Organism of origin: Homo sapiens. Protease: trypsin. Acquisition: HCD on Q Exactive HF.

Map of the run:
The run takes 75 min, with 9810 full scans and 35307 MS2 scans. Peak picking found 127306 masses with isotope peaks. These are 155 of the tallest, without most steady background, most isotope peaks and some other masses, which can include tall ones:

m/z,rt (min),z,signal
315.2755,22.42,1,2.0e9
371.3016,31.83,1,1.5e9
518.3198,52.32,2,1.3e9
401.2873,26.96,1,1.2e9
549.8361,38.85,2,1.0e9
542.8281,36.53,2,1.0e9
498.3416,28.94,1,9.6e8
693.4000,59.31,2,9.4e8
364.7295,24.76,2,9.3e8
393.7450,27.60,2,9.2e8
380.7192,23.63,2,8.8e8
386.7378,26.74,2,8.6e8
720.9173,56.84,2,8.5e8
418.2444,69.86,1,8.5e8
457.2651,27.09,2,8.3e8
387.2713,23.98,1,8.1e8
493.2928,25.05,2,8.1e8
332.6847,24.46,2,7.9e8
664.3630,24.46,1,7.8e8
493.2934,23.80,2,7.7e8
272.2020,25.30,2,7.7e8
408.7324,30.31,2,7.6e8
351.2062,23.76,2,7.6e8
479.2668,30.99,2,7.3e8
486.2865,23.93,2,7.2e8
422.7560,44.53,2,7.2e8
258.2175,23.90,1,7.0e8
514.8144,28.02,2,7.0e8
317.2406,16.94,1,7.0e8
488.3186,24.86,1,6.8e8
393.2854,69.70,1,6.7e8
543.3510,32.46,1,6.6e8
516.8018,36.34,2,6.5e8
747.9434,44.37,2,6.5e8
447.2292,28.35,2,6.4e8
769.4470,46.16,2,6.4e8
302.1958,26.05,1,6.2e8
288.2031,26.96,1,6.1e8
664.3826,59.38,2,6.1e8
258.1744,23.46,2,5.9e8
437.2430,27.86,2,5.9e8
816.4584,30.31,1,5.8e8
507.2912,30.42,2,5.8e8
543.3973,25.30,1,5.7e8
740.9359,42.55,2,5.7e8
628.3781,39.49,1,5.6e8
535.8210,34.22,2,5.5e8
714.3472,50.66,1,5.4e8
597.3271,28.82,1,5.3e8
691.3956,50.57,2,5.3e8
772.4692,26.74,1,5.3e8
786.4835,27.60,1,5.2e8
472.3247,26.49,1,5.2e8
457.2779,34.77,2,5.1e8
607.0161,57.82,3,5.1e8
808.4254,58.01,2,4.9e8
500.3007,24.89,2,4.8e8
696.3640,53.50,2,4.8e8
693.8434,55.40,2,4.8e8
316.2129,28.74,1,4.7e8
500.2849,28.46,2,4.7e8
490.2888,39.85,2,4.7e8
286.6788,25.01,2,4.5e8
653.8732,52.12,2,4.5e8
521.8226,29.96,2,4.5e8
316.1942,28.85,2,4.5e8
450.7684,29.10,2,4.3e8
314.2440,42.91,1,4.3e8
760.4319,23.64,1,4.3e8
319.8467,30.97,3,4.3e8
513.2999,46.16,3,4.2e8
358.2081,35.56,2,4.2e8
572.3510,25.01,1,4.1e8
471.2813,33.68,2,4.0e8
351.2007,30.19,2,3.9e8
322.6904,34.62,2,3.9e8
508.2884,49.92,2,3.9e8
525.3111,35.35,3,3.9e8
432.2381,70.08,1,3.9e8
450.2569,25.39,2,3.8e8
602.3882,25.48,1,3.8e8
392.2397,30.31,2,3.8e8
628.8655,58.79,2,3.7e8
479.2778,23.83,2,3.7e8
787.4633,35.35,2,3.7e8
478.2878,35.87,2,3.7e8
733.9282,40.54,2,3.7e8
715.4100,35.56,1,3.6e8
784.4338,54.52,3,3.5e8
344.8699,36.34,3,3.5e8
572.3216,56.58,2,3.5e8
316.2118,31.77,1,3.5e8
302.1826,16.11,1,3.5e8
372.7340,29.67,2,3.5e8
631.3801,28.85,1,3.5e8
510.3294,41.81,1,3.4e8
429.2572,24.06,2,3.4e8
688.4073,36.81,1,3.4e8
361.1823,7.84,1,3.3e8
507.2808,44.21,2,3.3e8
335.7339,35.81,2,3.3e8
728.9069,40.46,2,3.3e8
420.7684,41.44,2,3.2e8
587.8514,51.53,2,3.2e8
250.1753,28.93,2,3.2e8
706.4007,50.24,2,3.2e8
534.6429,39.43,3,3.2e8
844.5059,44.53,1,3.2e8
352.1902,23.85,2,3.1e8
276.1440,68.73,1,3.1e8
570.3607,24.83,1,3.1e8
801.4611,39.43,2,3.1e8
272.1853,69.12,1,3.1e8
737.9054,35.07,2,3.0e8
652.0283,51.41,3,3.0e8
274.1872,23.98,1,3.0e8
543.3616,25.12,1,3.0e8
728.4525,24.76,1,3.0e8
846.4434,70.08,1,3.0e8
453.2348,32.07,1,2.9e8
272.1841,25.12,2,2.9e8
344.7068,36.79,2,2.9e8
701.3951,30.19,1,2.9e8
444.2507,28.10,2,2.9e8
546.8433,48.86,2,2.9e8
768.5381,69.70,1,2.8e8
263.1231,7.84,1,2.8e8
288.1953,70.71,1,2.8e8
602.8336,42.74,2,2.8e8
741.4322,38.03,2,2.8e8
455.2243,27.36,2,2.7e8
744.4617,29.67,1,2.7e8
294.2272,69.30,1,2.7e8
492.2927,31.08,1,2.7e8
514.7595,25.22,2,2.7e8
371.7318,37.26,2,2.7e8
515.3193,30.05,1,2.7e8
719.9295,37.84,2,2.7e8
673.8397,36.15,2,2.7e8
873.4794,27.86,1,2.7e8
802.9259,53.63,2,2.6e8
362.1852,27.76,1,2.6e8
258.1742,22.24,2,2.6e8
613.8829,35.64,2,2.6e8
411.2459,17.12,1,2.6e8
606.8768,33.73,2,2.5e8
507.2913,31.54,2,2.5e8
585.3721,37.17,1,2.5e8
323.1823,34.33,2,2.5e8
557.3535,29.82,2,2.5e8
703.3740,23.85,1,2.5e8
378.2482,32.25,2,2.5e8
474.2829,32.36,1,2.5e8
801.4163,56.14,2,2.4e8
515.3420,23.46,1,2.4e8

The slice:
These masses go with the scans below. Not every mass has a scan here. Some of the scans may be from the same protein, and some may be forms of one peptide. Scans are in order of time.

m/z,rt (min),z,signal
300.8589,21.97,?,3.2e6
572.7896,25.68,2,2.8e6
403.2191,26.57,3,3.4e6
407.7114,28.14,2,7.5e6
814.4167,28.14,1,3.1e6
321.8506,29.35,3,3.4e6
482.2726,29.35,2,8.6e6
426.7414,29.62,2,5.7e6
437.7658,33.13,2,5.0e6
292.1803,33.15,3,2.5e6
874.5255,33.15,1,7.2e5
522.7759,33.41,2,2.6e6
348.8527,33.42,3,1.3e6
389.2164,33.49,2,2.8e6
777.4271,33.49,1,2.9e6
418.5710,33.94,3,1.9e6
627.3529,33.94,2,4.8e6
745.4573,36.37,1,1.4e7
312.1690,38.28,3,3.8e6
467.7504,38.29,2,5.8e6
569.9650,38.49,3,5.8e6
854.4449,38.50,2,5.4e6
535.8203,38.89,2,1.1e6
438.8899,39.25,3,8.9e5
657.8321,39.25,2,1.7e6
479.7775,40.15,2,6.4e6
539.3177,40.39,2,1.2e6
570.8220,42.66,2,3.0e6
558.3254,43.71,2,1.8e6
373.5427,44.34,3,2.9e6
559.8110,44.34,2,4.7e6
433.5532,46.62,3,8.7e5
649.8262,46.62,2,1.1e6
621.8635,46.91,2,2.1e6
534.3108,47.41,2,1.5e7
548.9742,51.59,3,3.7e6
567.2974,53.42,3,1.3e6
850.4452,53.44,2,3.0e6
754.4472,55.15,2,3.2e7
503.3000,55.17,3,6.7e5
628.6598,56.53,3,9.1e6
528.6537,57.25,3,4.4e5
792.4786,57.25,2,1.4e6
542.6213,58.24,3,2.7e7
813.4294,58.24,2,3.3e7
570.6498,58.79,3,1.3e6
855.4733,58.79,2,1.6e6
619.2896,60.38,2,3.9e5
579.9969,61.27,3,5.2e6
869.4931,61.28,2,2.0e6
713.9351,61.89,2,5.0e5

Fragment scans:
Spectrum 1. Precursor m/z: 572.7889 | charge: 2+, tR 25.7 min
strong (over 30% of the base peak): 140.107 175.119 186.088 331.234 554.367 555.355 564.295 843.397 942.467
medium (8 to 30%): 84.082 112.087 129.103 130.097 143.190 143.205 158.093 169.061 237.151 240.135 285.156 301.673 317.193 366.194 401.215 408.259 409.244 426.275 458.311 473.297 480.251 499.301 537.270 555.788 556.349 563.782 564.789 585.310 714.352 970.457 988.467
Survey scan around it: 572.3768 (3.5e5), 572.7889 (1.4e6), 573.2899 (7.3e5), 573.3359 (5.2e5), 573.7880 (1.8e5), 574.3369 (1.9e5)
Proposed sequence: ANVEEERAAR (confident)
Assigned peaks:
mz,ion
175.119,y1
317.193,y3
473.297,y4
301.673,y5++
366.194,y6++
480.251,y8++
537.270,y9++
186.088,b2
285.156,b3
970.457,b9
585.310,y5-NH3
714.352,y6-NH3
843.397,y7-NH3
942.467,y8-NH3
169.061,b2-NH3
158.093,a2
563.782,precursor-H2O++
112.087,R-NH3 immonium

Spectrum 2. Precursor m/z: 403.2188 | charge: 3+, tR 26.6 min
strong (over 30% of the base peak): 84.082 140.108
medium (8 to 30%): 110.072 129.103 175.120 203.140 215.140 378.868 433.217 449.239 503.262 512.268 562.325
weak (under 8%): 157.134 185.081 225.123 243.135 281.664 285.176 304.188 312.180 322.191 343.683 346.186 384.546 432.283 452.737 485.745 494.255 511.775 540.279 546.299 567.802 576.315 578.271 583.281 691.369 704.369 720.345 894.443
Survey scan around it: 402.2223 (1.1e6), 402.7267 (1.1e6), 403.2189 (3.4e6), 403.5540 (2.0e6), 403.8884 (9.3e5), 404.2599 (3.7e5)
Proposed sequence: unidentified

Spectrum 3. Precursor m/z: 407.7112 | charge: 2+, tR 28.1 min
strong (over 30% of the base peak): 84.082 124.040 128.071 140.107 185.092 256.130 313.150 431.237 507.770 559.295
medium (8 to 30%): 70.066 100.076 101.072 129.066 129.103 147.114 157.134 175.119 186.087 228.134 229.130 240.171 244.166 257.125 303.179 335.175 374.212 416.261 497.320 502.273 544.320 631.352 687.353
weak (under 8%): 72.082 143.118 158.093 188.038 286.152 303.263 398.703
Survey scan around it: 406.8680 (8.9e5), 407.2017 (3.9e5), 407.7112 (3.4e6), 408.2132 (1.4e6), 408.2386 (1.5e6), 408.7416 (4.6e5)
Proposed sequence: QPSQAQR (probable)
Assigned peaks:
mz,ion
175.119,y1
303.179,y2
374.212,y3
502.273,y4
313.150,b3
158.093,y1-NH3
286.152,y2-NH3
335.175,y6-NH3++
101.072,a1
398.703,precursor-H2O++
70.066,P immonium

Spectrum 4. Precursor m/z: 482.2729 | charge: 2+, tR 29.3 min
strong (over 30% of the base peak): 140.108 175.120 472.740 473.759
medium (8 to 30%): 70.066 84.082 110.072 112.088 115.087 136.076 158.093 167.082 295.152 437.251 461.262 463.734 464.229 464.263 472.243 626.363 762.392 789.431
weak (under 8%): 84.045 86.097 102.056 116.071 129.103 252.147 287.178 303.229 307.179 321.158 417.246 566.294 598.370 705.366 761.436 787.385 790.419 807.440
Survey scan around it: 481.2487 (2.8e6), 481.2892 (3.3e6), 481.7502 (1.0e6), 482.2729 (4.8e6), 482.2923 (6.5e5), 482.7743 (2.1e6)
Proposed sequence: RLQEVYR (confident)
Assigned peaks:
mz,ion
175.120,y1
437.251,y3
566.294,y4
807.440,y6
626.363,b5
789.431,b6
158.093,y1-NH3
321.158,y2-NH3
790.419,y6-NH3
598.370,a5
761.436,a6
473.759,precursor-NH3++
84.045,E-H2O immonium
86.097,L/I immonium
102.056,E immonium
112.088,R-NH3 immonium
136.076,Y immonium

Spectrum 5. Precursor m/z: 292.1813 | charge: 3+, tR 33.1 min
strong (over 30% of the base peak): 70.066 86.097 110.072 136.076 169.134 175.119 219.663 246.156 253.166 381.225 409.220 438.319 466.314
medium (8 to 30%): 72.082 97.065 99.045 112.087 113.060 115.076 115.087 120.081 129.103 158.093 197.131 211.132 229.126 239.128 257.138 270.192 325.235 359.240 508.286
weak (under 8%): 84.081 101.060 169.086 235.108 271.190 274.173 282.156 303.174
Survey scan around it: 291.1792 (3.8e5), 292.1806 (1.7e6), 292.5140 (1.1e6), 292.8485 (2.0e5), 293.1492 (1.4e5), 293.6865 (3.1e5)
Proposed sequence: LRPVYAR (confident)
Assigned peaks:
mz,ion
175.119,y1
246.156,y2
409.220,y3
508.286,y4
303.174,y5++
381.225,y6++
270.192,b2
466.314,b4
158.093,y1-NH3
229.126,y2-NH3
253.166,b2-NH3
438.319,a4
169.134,int. PV-CO
197.131,int. PV
235.108,int. YA
70.066,P immonium
72.082,V immonium
86.097,L/I immonium
112.087,R-NH3 immonium
136.076,Y immonium

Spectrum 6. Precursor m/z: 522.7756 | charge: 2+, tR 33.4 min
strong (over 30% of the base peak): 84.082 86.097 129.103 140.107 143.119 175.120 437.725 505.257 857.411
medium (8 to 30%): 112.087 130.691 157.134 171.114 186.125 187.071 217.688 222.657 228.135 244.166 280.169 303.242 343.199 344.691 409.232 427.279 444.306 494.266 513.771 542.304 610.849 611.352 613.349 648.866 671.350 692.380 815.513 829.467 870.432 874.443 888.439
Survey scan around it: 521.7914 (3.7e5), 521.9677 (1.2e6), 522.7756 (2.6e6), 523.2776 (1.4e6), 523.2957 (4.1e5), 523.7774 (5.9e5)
Proposed sequence: GLGEEDIRR (confident)
Assigned peaks:
mz,ion
175.120,y1
444.306,y3
280.169,y4++
344.691,y5++
874.443,y7
437.725,y7++
494.266,y8++
171.114,b2
228.135,b3
870.432,b8
427.279,y3-NH3
542.304,y4-NH3
671.350,y5-NH3
857.411,y7-NH3
143.119,a2
513.771,precursor-H2O++
187.071,int. GE
86.097,L/I immonium
112.087,R-NH3 immonium

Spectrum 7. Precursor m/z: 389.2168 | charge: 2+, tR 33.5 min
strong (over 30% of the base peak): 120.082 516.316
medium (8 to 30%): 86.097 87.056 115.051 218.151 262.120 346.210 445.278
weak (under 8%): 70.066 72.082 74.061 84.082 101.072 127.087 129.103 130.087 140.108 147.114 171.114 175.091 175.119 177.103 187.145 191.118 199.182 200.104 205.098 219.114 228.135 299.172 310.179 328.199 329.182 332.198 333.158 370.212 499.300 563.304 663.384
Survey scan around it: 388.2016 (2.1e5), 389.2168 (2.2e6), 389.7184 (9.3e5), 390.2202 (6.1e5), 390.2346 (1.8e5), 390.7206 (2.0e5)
Proposed sequence: GGFAVQAK (confident)
Assigned peaks:
mz,ion
147.114,y1
218.151,y2
346.210,y3
445.278,y4
516.316,y5
663.384,y6
332.198,y6++
115.051,b2
262.120,b3
333.158,b4
129.103,y1-H2O
130.087,y1-NH3
328.199,y3-H2O
329.182,y3-NH3
87.056,a2
171.114,int. AV
177.103,int. GF-CO
191.118,int. FA-CO
200.104,int. QA
205.098,int. GF
219.114,int. FA
228.135,int. VQ
299.172,int. AVQ
370.212,int. AVQA
72.082,V immonium
84.082,K-NH3 immonium
101.072,Q immonium
120.082,F immonium

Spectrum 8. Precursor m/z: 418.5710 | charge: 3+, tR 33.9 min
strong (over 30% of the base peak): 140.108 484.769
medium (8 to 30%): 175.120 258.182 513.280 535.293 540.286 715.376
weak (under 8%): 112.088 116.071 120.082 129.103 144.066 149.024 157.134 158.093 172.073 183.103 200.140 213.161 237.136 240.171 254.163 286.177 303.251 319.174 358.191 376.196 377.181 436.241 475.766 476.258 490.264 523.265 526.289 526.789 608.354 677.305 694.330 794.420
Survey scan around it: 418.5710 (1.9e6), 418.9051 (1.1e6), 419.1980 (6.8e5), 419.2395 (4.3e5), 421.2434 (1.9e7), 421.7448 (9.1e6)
Proposed sequence: K[Propionyl]TPRPQLSDR (probable)
Assigned peaks:
mz,ion
175.120,y1
377.181,y3
490.264,y4
715.376,y6
358.191,y6++
436.241,y7++
484.769,y8++
535.293,y9++
286.177,b2
158.093,y1-NH3
475.766,y8-H2O++
476.258,y8-NH3++
526.289,y9-H2O++
157.134,a1
258.182,a2
254.163,int. PR
112.088,R-NH3 immonium
526.789,y9-H2O++ M+1

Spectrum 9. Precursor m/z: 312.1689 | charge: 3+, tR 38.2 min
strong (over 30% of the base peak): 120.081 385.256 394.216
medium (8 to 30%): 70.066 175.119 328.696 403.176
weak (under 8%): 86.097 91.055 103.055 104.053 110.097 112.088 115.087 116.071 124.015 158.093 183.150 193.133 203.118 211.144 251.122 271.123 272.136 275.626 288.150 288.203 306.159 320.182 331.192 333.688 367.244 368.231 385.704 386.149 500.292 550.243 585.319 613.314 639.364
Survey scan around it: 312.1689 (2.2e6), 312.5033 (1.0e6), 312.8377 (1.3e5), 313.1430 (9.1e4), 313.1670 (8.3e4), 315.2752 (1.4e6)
Proposed sequence: FMRDPIR (confident)
Assigned peaks:
mz,ion
175.119,y1
288.203,y2
385.256,y3
193.133,y3++
328.696,y5++
394.216,y6++
550.243,b4
275.626,b4++
158.093,y1-NH3
367.244,y3-H2O
368.231,y3-NH3
639.364,y5-NH3
320.182,y5-NH3++
385.704,y6-NH3++
251.122,a2
183.150,int. PI-CO
211.144,int. PI
272.136,int. RD
288.150,int. MR
403.176,int. MRD
70.066,P immonium
86.097,L/I immonium
104.053,M immonium
112.088,R-NH3 immonium
120.081,F immonium

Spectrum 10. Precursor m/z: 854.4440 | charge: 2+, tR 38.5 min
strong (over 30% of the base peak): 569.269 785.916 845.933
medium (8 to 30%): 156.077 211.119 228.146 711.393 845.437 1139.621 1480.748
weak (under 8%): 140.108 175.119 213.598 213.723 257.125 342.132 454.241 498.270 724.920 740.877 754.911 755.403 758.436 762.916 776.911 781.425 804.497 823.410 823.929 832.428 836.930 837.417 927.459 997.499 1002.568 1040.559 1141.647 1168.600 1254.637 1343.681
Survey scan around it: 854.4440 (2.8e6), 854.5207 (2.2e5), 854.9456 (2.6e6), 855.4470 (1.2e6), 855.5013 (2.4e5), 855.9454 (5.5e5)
Proposed sequence: ARPEDVISEGRGK[Propionyl]TH (probable)
Assigned peaks:
mz,ion
156.077,y1
257.125,y2
498.270,y4
711.393,y6
1040.559,y9
1139.621,y10
1254.637,y11
1480.748,y13
740.877,y13++
228.146,b2
454.241,b4
569.269,b5
781.425,b7
997.499,b9
776.911,b14++
823.410,y7-NH3
211.119,b2-NH3
845.437,precursor-H2O++
845.933,precursor-NH3++
342.132,int. PED

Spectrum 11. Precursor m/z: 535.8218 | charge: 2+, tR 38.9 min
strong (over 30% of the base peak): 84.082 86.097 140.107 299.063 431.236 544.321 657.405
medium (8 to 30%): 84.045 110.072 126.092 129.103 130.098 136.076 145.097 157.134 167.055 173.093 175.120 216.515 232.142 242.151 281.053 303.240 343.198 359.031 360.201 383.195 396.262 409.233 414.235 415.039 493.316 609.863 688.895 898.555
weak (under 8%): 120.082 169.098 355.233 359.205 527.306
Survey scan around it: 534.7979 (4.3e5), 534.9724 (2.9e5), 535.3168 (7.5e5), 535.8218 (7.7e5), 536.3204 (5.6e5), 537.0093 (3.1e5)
Proposed sequence: ATGK[Propionyl]LIAQGR (probable)
Assigned peaks:
mz,ion
175.120,y1
232.142,y2
360.201,y3
431.236,y4
544.321,y5
657.405,y6
898.555,y8
173.093,b2
414.235,b4
145.097,a2
527.306,precursor-NH3++
343.198,int. TGK[Propionyl]
355.233,int. GK[Propionyl]L
84.045,Q-NH3 immonium
86.097,L/I immonium

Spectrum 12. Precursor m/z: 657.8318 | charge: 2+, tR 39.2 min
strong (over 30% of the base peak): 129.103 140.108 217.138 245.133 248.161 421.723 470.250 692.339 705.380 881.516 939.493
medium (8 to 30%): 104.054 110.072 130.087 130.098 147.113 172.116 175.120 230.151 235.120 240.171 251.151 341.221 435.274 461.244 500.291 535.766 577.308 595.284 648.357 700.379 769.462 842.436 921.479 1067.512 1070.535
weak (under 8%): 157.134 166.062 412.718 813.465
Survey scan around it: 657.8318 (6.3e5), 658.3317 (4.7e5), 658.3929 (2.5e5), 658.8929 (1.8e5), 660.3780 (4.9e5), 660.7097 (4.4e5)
Proposed sequence: MLMPHSK[Propionyl]ADTK (probable)
Assigned peaks:
mz,ion
147.113,y1
248.161,y2
705.380,y6
842.436,y7
421.723,y7++
939.493,y8
470.250,y8++
1070.535,y9
535.766,y9++
245.133,b2
1067.512,b9
129.103,y1-H2O
130.087,y1-NH3
230.151,y2-H2O
412.718,y7-H2O++
921.479,y8-H2O
461.244,y8-H2O++
217.138,a2
235.120,int. PH
577.308,int. PHSK[Propionyl]A
692.339,int. PHSK[Propionyl]AD
104.054,M immonium
110.072,H immonium

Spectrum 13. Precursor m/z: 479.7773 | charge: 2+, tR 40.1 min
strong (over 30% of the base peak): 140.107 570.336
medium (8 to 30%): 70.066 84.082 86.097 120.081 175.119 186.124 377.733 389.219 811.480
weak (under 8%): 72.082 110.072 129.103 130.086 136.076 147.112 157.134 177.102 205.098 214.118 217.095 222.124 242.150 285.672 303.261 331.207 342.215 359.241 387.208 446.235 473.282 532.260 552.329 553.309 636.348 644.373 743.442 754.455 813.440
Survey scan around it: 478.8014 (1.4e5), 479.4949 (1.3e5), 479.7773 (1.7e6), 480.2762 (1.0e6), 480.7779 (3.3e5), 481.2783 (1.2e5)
Proposed sequence: FGK[Propionyl]PNK[Propionyl]R (probable)
Assigned peaks:
mz,ion
175.119,y1
359.241,y2
473.282,y3
570.336,y4
285.672,y4++
754.455,y5
377.733,y5++
811.480,y6
205.098,b2
389.219,b3
342.215,y2-NH3
552.329,y4-H2O
553.309,y4-NH3
177.102,a2
242.150,int. GK[Propionyl]
70.066,P immonium
120.081,F immonium

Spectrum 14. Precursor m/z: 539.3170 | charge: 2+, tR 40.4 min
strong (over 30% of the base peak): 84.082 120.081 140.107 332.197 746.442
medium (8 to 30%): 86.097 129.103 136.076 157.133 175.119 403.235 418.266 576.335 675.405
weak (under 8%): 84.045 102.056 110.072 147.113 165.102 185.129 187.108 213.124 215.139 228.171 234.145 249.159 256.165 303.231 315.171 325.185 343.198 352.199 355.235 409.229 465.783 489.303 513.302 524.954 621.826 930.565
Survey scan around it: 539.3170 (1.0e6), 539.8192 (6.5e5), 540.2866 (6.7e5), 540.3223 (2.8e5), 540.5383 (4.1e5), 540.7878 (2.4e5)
Proposed sequence: FK[Propionyl]AVSAK[Propionyl]SK (probable)
Assigned peaks:
mz,ion
147.113,y1
234.145,y2
418.266,y3
489.303,y4
576.335,y5
675.405,y6
746.442,y7
930.565,y8
465.783,y8++
332.197,b2
403.235,b3
129.103,y1-H2O
315.171,b2-NH3
187.108,int. VS
228.171,int. K[Propionyl]A-CO
256.165,int. K[Propionyl]A
325.185,int. SAK[Propionyl]-H2O
343.198,int. SAK[Propionyl]
355.235,int. K[Propionyl]AV
84.082,K-NH3 immonium
120.081,F immonium

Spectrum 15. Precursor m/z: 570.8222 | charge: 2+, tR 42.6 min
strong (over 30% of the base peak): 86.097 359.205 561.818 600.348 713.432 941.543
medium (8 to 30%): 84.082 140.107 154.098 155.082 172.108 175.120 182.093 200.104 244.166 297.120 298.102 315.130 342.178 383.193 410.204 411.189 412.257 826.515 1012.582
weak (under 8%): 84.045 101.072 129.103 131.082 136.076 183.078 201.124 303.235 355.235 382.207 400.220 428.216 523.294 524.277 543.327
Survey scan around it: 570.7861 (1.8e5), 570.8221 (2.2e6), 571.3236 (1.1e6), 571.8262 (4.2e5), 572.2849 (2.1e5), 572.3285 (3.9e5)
Proposed sequence: QADIIGK[Propionyl]PSR (probable)
Assigned peaks:
mz,ion
175.120,y1
359.205,y3
543.327,y4
600.348,y5
713.432,y6
826.515,y7
941.543,y8
1012.582,y9
200.104,b2
315.130,b3
428.216,b4
342.178,y3-NH3
182.093,b2-H2O
183.078,b2-NH3
297.120,b3-H2O
298.102,b3-NH3
410.204,b4-H2O
411.189,b4-NH3
523.294,b5-H2O
524.277,b5-NH3
101.072,a1
172.108,a2
400.220,a4
561.818,precursor-H2O++
355.235,int. IGK[Propionyl]
84.045,Q-NH3 immonium
86.097,L/I immonium

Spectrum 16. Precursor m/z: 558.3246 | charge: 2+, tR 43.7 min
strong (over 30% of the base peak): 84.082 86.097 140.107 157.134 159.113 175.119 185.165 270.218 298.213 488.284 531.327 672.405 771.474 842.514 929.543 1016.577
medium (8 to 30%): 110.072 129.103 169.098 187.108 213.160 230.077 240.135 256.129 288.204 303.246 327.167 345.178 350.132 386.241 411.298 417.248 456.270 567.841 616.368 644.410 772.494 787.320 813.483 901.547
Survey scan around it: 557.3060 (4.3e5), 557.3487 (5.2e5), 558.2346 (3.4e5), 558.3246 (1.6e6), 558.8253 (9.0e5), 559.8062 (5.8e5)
Proposed sequence: VSSAVK[Propionyl]AELR (probable)
Assigned peaks:
mz,ion
175.119,y1
288.204,y2
417.248,y3
488.284,y4
672.405,y5
771.474,y6
386.241,y6++
842.514,y7
929.543,y8
1016.577,y9
187.108,b2
345.178,b4
456.270,y8-H2O++
169.098,b2-H2O
256.129,b3-H2O
327.167,b4-H2O
159.113,a2
86.097,L/I immonium

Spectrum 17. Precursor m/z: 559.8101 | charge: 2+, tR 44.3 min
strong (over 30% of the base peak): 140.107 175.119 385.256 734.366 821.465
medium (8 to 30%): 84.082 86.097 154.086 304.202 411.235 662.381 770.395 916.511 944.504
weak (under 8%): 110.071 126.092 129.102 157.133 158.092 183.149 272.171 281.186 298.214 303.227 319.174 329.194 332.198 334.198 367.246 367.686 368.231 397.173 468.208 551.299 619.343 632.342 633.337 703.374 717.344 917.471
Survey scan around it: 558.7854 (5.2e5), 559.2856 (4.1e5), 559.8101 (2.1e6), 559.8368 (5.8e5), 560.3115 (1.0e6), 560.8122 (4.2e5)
Compared with scan 9, this peptide measures about 184.12 Da heavier. The peaks in common include scan 9's y1 and y3. Shifted by that mass, divided by the ion's charge: that scan's b4 to 734.366 (b5 here), b4++ to 367.686 (b5++ here).
Proposed sequence: K[Propionyl]FMRDPIR (probable)
Assigned peaks:
mz,ion
175.119,y1
385.256,y3
332.198,b2
619.343,b4
734.366,b5
367.686,b5++
944.504,b7
158.092,y1-NH3
367.246,y3-H2O
368.231,y3-NH3
770.395,y6-NH3
917.471,y7-NH3
717.344,b5-NH3
157.133,a1
304.202,a2
916.511,a7
551.299,precursor-NH3++
86.097,L/I immonium

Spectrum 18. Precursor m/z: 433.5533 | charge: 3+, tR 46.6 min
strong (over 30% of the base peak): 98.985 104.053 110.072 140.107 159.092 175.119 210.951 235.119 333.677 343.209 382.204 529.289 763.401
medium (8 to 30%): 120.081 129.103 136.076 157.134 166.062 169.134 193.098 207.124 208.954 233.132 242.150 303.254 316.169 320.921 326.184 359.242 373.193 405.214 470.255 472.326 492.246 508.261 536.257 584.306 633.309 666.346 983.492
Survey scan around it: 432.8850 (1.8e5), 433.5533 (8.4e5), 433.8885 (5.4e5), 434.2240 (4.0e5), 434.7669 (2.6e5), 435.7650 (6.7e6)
Proposed sequence: MK[Propionyl]GYPHWPAR (probable)
Assigned peaks:
mz,ion
175.119,y1
343.209,y3
529.289,y4
666.346,y5
333.677,y5++
763.401,y6
382.204,y6++
983.492,y8
492.246,y8++
584.306,y9++
316.169,b2
373.193,b3
536.257,b4
633.309,b5
326.184,y3-NH3
508.261,a4
207.124,int. PH-CO
235.119,int. PH
242.150,int. K[Propionyl]G
405.214,int. K[Propionyl]GY
104.053,M immonium
110.072,H immonium
136.076,Y immonium
159.092,W immonium

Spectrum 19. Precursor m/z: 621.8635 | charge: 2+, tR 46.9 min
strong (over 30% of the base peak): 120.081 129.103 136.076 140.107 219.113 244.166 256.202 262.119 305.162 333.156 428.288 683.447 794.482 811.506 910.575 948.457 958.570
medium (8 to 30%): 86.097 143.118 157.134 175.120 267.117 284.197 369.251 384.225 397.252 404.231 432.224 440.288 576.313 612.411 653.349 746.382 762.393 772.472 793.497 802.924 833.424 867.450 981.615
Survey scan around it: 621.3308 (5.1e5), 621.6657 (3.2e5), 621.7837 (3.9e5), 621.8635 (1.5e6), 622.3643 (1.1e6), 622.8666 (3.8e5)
Relative to scan 7, the neutral mass is about 465.29 Da heavier. Shared peaks include that scan's b3 and b4. Shifted by that mass: scan 7's y1 to 612.411 (y4 here), y2 to 683.447 (y5 here), y3 to 811.506 (y6 here), y4 to 910.575 (y7 here), y5 to 981.615 (y8 here).
Proposed sequence: GGFAVQAK[Propionyl]K[Propionyl]PK (probable)
Assigned peaks:
mz,ion
244.166,y2
428.288,y3
612.411,y4
683.447,y5
811.506,y6
910.575,y7
981.615,y8
262.119,b3
333.156,b4
432.224,b5
129.103,y1-H2O
794.482,y6-NH3
305.162,a4
404.231,a5
219.113,int. FA
369.251,int. K[Propionyl]K[Propionyl]
384.225,int. QAK[Propionyl]
440.288,int. AK[Propionyl]K[Propionyl]
120.081,F immonium

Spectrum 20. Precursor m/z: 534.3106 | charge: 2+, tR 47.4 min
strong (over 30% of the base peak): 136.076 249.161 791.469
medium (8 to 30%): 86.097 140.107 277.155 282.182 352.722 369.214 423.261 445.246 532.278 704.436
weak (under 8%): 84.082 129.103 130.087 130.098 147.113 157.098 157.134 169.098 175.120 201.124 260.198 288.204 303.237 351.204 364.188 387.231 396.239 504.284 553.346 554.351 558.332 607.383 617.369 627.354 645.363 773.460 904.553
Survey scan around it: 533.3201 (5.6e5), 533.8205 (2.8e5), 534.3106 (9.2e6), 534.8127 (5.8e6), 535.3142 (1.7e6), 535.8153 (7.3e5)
Proposed sequence: YLSPK[Propionyl]YIK (probable)
Assigned peaks:
mz,ion
147.113,y1
260.198,y2
423.261,y3
607.383,y4
704.436,y5
352.722,y5++
791.469,y6
396.239,y6++
904.553,y7
277.155,b2
364.188,b3
645.363,b5
129.103,y1-H2O
130.087,y1-NH3
773.460,y6-H2O
387.231,y6-H2O++
627.354,b5-H2O
249.161,a2
617.369,a5
201.124,int. LS
282.182,int. PK[Propionyl]
351.204,int. SPK[Propionyl]-H2O
369.214,int. SPK[Propionyl]
445.246,int. PK[Propionyl]Y
532.278,int. SPK[Propionyl]Y
558.332,int. PK[Propionyl]YI
84.082,K-NH3 immonium
86.097,L/I immonium
136.076,Y immonium

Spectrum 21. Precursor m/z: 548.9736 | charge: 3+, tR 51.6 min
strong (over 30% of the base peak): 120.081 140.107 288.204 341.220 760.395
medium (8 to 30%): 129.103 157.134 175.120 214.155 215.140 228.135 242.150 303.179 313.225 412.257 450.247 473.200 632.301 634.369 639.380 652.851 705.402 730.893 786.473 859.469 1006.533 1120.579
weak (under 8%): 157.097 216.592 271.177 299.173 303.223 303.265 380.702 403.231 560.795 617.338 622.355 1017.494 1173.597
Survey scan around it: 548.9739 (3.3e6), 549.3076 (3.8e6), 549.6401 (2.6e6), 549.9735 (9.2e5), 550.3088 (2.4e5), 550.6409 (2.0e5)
Proposed sequence: K[Propionyl]GVAINFVKNDDIR (likely) / [Propionyl]-KGVAINFVKNDDIR (unlikely)
Assigned peaks for the first candidate:
mz,ion
175.120,y1
288.204,y2
403.231,y3
632.301,y5
760.395,y6
380.702,y6++
859.469,y7
1006.533,y8
1120.579,y9
560.795,y9++
617.338,y10++
652.851,y11++
730.893,y13++
242.150,b2
341.220,b3
412.257,b4
639.380,b6
271.177,y2-NH3
622.355,b6-NH3
157.134,a1
214.155,a2
313.225,a3
129.103,int. GV-CO
157.097,int. GV
228.135,int. IN
299.173,int. AIN
473.200,int. KNDD
120.081,F immonium

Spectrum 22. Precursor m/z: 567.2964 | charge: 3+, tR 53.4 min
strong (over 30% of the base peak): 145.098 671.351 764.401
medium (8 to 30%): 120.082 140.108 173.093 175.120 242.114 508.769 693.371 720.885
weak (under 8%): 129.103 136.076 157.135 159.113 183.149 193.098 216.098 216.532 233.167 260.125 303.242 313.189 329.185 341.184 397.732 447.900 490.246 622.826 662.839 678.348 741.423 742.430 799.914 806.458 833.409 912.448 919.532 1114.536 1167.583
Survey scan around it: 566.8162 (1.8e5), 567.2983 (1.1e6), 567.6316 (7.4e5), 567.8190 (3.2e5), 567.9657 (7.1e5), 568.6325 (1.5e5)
Proposed sequence: TASVPLDAVRAEWER (confident)
Assigned peaks:
mz,ion
175.120,y1
490.246,y3
508.769,y8++
622.826,y10++
671.351,y11++
720.885,y12++
764.401,y13++
799.914,y14++
173.093,b2
260.125,b3
1114.536,y9-NH3
662.839,y11-NH3++
242.114,b3-H2O
341.184,b4-H2O
145.098,a2

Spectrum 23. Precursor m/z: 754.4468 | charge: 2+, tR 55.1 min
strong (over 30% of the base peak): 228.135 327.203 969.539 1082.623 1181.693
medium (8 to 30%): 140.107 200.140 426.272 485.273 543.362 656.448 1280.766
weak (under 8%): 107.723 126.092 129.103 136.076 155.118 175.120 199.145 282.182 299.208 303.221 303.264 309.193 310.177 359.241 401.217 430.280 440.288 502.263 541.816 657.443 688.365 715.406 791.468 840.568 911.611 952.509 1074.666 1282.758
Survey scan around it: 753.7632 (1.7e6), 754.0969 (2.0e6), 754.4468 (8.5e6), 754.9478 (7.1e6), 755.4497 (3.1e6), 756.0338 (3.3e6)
Proposed sequence: NLVVIPK[Propionyl]SVTPER (probable)
Assigned peaks:
mz,ion
175.120,y1
401.217,y3
502.263,y4
688.365,y6
969.539,y8
485.273,y8++
1082.623,y9
541.816,y9++
1181.693,y10
1280.766,y11
228.135,b2
327.203,b3
426.272,b4
952.509,y8-NH3
309.193,b3-H2O
310.177,b3-NH3
200.140,a2
299.208,a3
199.145,int. VV
282.182,int. PK[Propionyl]

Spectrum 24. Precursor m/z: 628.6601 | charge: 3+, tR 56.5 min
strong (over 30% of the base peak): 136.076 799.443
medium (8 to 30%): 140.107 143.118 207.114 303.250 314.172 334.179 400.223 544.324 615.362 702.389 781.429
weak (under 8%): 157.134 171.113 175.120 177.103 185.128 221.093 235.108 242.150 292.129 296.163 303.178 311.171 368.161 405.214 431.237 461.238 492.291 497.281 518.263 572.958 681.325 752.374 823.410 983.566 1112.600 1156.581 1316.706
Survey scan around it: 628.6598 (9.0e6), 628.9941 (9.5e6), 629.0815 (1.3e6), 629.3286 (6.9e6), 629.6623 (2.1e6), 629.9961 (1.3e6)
Proposed sequence: GIYAYGFEK[Propionyl]PSAIQQR (probable)
Assigned peaks:
mz,ion
175.120,y1
303.178,y2
431.237,y3
544.324,y4
615.362,y5
702.389,y6
799.443,y7
400.223,y7++
983.566,y8
492.291,y8++
1112.600,y9
1316.706,y11
171.113,b2
334.179,b3
405.214,b4
781.429,y7-H2O
143.118,a2
157.134,int. AI-CO
185.128,int. AI
207.114,int. YA-CO
221.093,int. YG
235.108,int. YA
242.150,int. IQ
292.129,int. AYG
296.163,int. EK[Propionyl]-H2O
314.172,int. EK[Propionyl]
368.161,int. YGF
461.238,int. FEK[Propionyl]
518.263,int. GFEK[Propionyl]
136.076,Y immonium

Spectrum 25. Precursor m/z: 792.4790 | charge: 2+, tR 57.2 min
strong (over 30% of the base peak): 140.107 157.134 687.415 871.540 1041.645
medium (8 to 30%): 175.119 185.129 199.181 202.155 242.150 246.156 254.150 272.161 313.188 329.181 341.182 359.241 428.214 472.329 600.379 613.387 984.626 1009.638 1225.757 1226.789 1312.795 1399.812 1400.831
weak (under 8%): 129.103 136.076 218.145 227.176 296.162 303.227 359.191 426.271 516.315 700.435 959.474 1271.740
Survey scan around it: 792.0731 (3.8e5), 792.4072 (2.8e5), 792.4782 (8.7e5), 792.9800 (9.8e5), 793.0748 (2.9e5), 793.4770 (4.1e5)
Proposed sequence: ALSSK[Propionyl]GLK[Propionyl]SQLIAR (probable)
Assigned peaks:
mz,ion
175.119,y1
246.156,y2
359.241,y3
472.329,y4
600.379,y5
687.415,y6
871.540,y7
984.626,y8
1041.645,y9
1225.757,y10
613.387,y10++
1312.795,y11
185.129,b2
272.161,b3
359.191,b4
254.150,b3-H2O
341.182,b4-H2O
157.134,a2
199.181,int. LI-CO
227.176,int. LI
242.150,int. K[Propionyl]G
329.181,int. SK[Propionyl]G
426.271,int. QLIA

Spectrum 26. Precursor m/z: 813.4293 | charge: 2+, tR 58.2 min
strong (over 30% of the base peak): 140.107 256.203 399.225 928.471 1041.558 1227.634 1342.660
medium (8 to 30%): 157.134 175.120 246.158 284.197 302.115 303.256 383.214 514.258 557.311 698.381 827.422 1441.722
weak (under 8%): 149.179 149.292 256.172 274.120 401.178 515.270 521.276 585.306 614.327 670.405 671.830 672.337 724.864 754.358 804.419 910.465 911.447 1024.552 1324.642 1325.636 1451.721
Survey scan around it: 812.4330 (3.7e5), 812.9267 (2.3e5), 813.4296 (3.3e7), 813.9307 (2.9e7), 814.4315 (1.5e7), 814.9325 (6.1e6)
Proposed sequence: K[Propionyl]VDWLTEK[Propionyl]MHAR (probable)
Assigned peaks:
mz,ion
175.120,y1
246.158,y2
383.214,y3
514.258,y4
827.422,y6
1041.558,y8
521.276,y8++
1227.634,y9
614.327,y9++
1342.660,y10
671.830,y10++
1441.722,y11
284.197,b2
399.225,b3
585.306,b4
698.381,b5
928.471,b7
1451.721,b11
1324.642,y10-H2O
1325.636,y10-NH3
910.465,b7-H2O
911.447,b7-NH3
157.134,a1
256.203,a2
557.311,a4
804.419,precursor-H2O++
274.120,int. DW-CO
302.115,int. DW
672.337,y10++ M+1

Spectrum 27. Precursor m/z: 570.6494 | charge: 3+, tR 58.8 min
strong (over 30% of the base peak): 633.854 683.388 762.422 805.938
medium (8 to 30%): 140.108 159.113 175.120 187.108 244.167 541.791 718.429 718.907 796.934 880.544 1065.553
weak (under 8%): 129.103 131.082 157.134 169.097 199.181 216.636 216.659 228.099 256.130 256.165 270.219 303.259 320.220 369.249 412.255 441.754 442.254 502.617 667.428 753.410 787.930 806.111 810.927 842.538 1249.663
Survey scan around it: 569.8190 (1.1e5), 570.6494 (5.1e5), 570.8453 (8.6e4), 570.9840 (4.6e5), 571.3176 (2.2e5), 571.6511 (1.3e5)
Relative to scan 16, this peptide measures about 594.29 Da heavier. The peaks in common include that scan's b2 and y1. Moved by the same mass, divided by the ion's charge: scan 16's y6++ to 683.388 (y10++ here).
Proposed sequence: VSSAVK[Propionyl]AELRQYFR (probable)
Assigned peaks:
mz,ion
175.120,y1
441.754,y6++
541.791,y8++
633.854,y9++
683.388,y10++
718.907,y11++
762.422,y12++
805.938,y13++
187.108,b2
1065.553,y8-NH3
1249.663,y9-NH3
753.410,y12-H2O++
796.934,y13-H2O++
169.097,b2-H2O
256.130,b3-H2O
159.113,a2
256.165,int. K[Propionyl]A

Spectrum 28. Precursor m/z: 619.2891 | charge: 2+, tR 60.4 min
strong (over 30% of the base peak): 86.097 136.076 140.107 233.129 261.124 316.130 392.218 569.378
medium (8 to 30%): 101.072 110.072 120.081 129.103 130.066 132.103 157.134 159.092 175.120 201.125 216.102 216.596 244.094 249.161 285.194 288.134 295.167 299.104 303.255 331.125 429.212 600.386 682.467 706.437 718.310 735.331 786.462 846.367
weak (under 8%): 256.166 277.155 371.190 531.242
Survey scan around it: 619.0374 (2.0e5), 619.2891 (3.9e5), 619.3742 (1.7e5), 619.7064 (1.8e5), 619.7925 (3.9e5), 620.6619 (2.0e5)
Proposed sequence: WELSSDQPYL (confident)
Assigned peaks:
mz,ion
132.103,y1
295.167,y2
392.218,y3
316.130,b2
429.212,b3
718.310,b6
846.367,b7
277.155,y2-H2O
288.134,a2
331.125,int. SDQ
86.097,L/I immonium
101.072,Q immonium
136.076,Y immonium
159.092,W immonium

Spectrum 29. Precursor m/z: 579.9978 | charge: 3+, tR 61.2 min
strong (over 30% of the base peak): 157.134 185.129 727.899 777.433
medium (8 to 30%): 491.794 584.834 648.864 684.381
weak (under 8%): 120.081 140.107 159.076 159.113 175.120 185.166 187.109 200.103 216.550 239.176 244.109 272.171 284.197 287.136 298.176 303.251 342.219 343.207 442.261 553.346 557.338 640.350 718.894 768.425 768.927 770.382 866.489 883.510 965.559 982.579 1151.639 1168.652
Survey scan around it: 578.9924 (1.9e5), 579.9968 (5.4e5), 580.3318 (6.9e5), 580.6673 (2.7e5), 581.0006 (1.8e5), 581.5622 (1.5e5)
Proposed sequence: ALVSAQWVAEALRAPR (confident)
Assigned peaks:
mz,ion
175.120,y1
272.171,y2
343.207,y3
342.219,y6++
883.510,y8
982.579,y9
491.794,y9++
1168.652,y10
584.834,y10++
648.864,y11++
684.381,y12++
727.899,y13++
777.433,y14++
185.129,b2
284.197,b3
442.261,b5
866.489,y8-NH3
965.559,y9-NH3
1151.639,y10-NH3
640.350,y11-NH3++
718.894,y13-H2O++
768.425,y14-H2O++
768.927,y14-NH3++
157.134,a2
159.076,int. SA
159.113,int. VS-CO
187.109,int. VS
200.103,int. AQ
287.136,int. SAQ

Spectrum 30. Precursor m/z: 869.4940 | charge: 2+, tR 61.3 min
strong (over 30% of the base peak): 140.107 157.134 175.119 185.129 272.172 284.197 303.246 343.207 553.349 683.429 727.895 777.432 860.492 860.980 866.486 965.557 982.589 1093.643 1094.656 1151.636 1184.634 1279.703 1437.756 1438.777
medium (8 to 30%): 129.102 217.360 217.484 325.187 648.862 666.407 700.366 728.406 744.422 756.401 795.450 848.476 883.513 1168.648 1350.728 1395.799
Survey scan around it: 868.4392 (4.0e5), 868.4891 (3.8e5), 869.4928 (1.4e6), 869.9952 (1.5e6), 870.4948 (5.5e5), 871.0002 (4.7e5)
The same neutral mass as scan 29, at another charge and at about the same time. Recurring here: that scan's y2, y3, y8, y9, y10, y11++, y13++ and y14++.
Proposed sequence: ALVSAQWVAEALRAPR (confident)
Assigned peaks:
mz,ion
175.119,y1
272.172,y2
343.207,y3
683.429,y6
883.513,y8
982.589,y9
1168.648,y10
648.862,y11++
727.895,y13++
777.432,y14++
185.129,b2
284.197,b3
756.401,b7
1395.799,b13
666.407,y6-NH3
795.450,y7-NH3
866.486,y8-NH3
965.557,y9-NH3
1151.636,y10-NH3
1279.703,y11-NH3
1350.728,y12-NH3
1437.756,y13-NH3
157.134,a2
728.406,a7
860.492,precursor-H2O++
860.980,precursor-NH3++

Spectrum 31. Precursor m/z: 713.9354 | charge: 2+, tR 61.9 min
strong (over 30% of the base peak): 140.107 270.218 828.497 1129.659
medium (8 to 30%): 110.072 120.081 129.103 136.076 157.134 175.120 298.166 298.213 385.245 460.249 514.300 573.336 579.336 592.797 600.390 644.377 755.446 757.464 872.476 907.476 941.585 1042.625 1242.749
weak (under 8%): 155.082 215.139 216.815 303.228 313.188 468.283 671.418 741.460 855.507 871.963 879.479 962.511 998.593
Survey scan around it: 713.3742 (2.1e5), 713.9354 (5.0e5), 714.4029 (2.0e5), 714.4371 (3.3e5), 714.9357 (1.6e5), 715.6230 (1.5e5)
Proposed sequence: K[Propionyl]LSTIALALGVER (probable)
Assigned peaks:
mz,ion
175.120,y1
460.249,y4
573.336,y5
644.377,y6
757.464,y7
828.497,y8
941.585,y9
1042.625,y10
1129.659,y11
1242.749,y12
298.213,b2
385.245,b3
468.283,b4-H2O
157.134,a1
270.218,a2
215.139,int. TI

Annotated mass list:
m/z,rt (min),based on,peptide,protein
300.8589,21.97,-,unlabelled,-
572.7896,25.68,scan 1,ANVEEERAAR,MRPL38
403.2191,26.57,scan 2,unlabelled,-
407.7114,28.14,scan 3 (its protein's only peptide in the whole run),QPSQAQR,TTC19 (rests on one peptide)
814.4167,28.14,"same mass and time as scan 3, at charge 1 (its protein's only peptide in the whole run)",QPSQAQR,TTC19 (rests on one peptide)
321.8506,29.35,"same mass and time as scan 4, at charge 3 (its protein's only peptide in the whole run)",RLQEVYR,CCDC187 (rests on one peptide)
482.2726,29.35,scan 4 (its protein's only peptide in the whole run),RLQEVYR,CCDC187 (rests on one peptide)
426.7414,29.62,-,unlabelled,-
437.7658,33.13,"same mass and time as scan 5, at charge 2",LRPVYAR,EXOSC6
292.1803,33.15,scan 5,LRPVYAR,EXOSC6
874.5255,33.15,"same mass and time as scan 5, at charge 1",LRPVYAR,EXOSC6
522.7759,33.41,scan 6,GLGEEDIRR,COQ8B
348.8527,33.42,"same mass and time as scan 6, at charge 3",GLGEEDIRR,COQ8B
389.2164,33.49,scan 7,GGFAVQAK,BRIX1
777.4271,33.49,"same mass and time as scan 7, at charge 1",GGFAVQAK,BRIX1
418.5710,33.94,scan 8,K[Propionyl]TPRPQLSDR,COQ8B
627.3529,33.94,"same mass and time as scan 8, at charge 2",K[Propionyl]TPRPQLSDR,COQ8B
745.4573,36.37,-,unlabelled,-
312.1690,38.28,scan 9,FMRDPIR,EIF4A1 (or a close relative)
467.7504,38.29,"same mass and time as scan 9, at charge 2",FMRDPIR,EIF4A1 (or a close relative)
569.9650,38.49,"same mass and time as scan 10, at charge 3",ARPEDVISEGRGK[Propionyl]TH,MPST
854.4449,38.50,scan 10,ARPEDVISEGRGK[Propionyl]TH,MPST
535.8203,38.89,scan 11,ATGK[Propionyl]LIAQGR,ACOT13
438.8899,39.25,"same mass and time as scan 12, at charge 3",MLMPHSK[Propionyl]ADTK,BRIX1
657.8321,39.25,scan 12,MLMPHSK[Propionyl]ADTK,BRIX1
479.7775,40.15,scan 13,FGK[Propionyl]PNK[Propionyl]R,HDGF (or a close relative)
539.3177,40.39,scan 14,FK[Propionyl]AVSAK[Propionyl]SK,OTUB1
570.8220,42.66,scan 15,QADIIGK[Propionyl]PSR,PGP
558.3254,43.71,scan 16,VSSAVK[Propionyl]AELR,PPP2R1A
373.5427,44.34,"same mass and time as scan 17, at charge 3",K[Propionyl]FMRDPIR,EIF4A1 (or a close relative)
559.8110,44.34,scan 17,K[Propionyl]FMRDPIR,EIF4A1 (or a close relative)
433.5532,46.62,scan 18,MK[Propionyl]GYPHWPAR,HDGF (or a close relative)
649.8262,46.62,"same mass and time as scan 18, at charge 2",MK[Propionyl]GYPHWPAR,HDGF (or a close relative)
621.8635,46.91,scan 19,GGFAVQAK[Propionyl]K[Propionyl]PK,BRIX1
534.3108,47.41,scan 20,YLSPK[Propionyl]YIK,EIF4A1
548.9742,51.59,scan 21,K[Propionyl]GVAINFVKNDDIR (site uncertain),EIF4A3
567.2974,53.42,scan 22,TASVPLDAVRAEWER,MRPL38
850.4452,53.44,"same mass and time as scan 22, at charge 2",TASVPLDAVRAEWER,MRPL38
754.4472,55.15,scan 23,NLVVIPK[Propionyl]SVTPER,AKR1B1
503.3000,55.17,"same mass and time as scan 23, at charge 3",NLVVIPK[Propionyl]SVTPER,AKR1B1
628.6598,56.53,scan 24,GIYAYGFEK[Propionyl]PSAIQQR,EIF4A1 (or a close relative)
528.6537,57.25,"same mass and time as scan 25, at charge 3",ALSSK[Propionyl]GLK[Propionyl]SQLIAR,CCAR1
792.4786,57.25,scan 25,ALSSK[Propionyl]GLK[Propionyl]SQLIAR,CCAR1
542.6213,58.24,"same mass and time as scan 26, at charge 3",K[Propionyl]VDWLTEK[Propionyl]MHAR,EIF4A1 (or a close relative)
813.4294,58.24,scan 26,K[Propionyl]VDWLTEK[Propionyl]MHAR,EIF4A1 (or a close relative)
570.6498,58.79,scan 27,VSSAVK[Propionyl]AELRQYFR,PPP2R1A
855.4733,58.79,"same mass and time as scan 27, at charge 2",VSSAVK[Propionyl]AELRQYFR,PPP2R1A
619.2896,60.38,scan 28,WELSSDQPYL,NDUFA7
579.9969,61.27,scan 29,ALVSAQWVAEALRAPR,MPST
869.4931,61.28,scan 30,ALVSAQWVAEALRAPR,MPST
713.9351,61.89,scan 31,K[Propionyl]LSTIALALGVER,PPP2R1A (or a close relative)

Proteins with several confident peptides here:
- Scans 1 and 22: 2 peptides of Large ribosomal subunit protein mL38 (MRPL38, Q96DV4). These scans cover residues 115-124 and 127-141 of its 380 residues.
- Scans 6 and 8: 2 peptides of Atypical kinase COQ8B, mitochondrial (COQ8B, Q96D53). These scans cover residues 53-61 and 69-78 of its 544 residues.
- Scans 7, 12 and 19: 3 peptides of Ribosome biogenesis protein BRX1 homolog (BRIX1, Q8TDN6). These scans cover residues 10-20 and 83-93 of its 353 residues.
- Scans 9, 17, 20, 24 and 26: 5 peptides of Eukaryotic initiation factor 4A-I (EIF4A1, P60842). These scans cover residues 46-61, 170-177, 226-233 and 284-295 of its 406 residues. 4 of the peptides could also come from a close relative.
- Scans 10, 29 and 30: 2 peptides of 3-mercaptopyruvate sulfurtransferase (MPST, P25325). These scans cover residues 9-24 and 283-297 of its 297 residues.
- Scans 13 and 18: 2 peptides of Hepatoma-derived growth factor (HDGF, P51858). These scans cover residues 20-29 and 73-79 of its 240 residues. Each could also come from a close relative.
- Scans 16, 27 and 31: 3 peptides of Serine/threonine-protein phosphatase 2A 65 kDa regulatory subunit A alpha isoform (PPP2R1A, P30153). These scans cover residues 34-46 and 158-171 of its 589 residues. 1 of the peptides could also come from a close relative.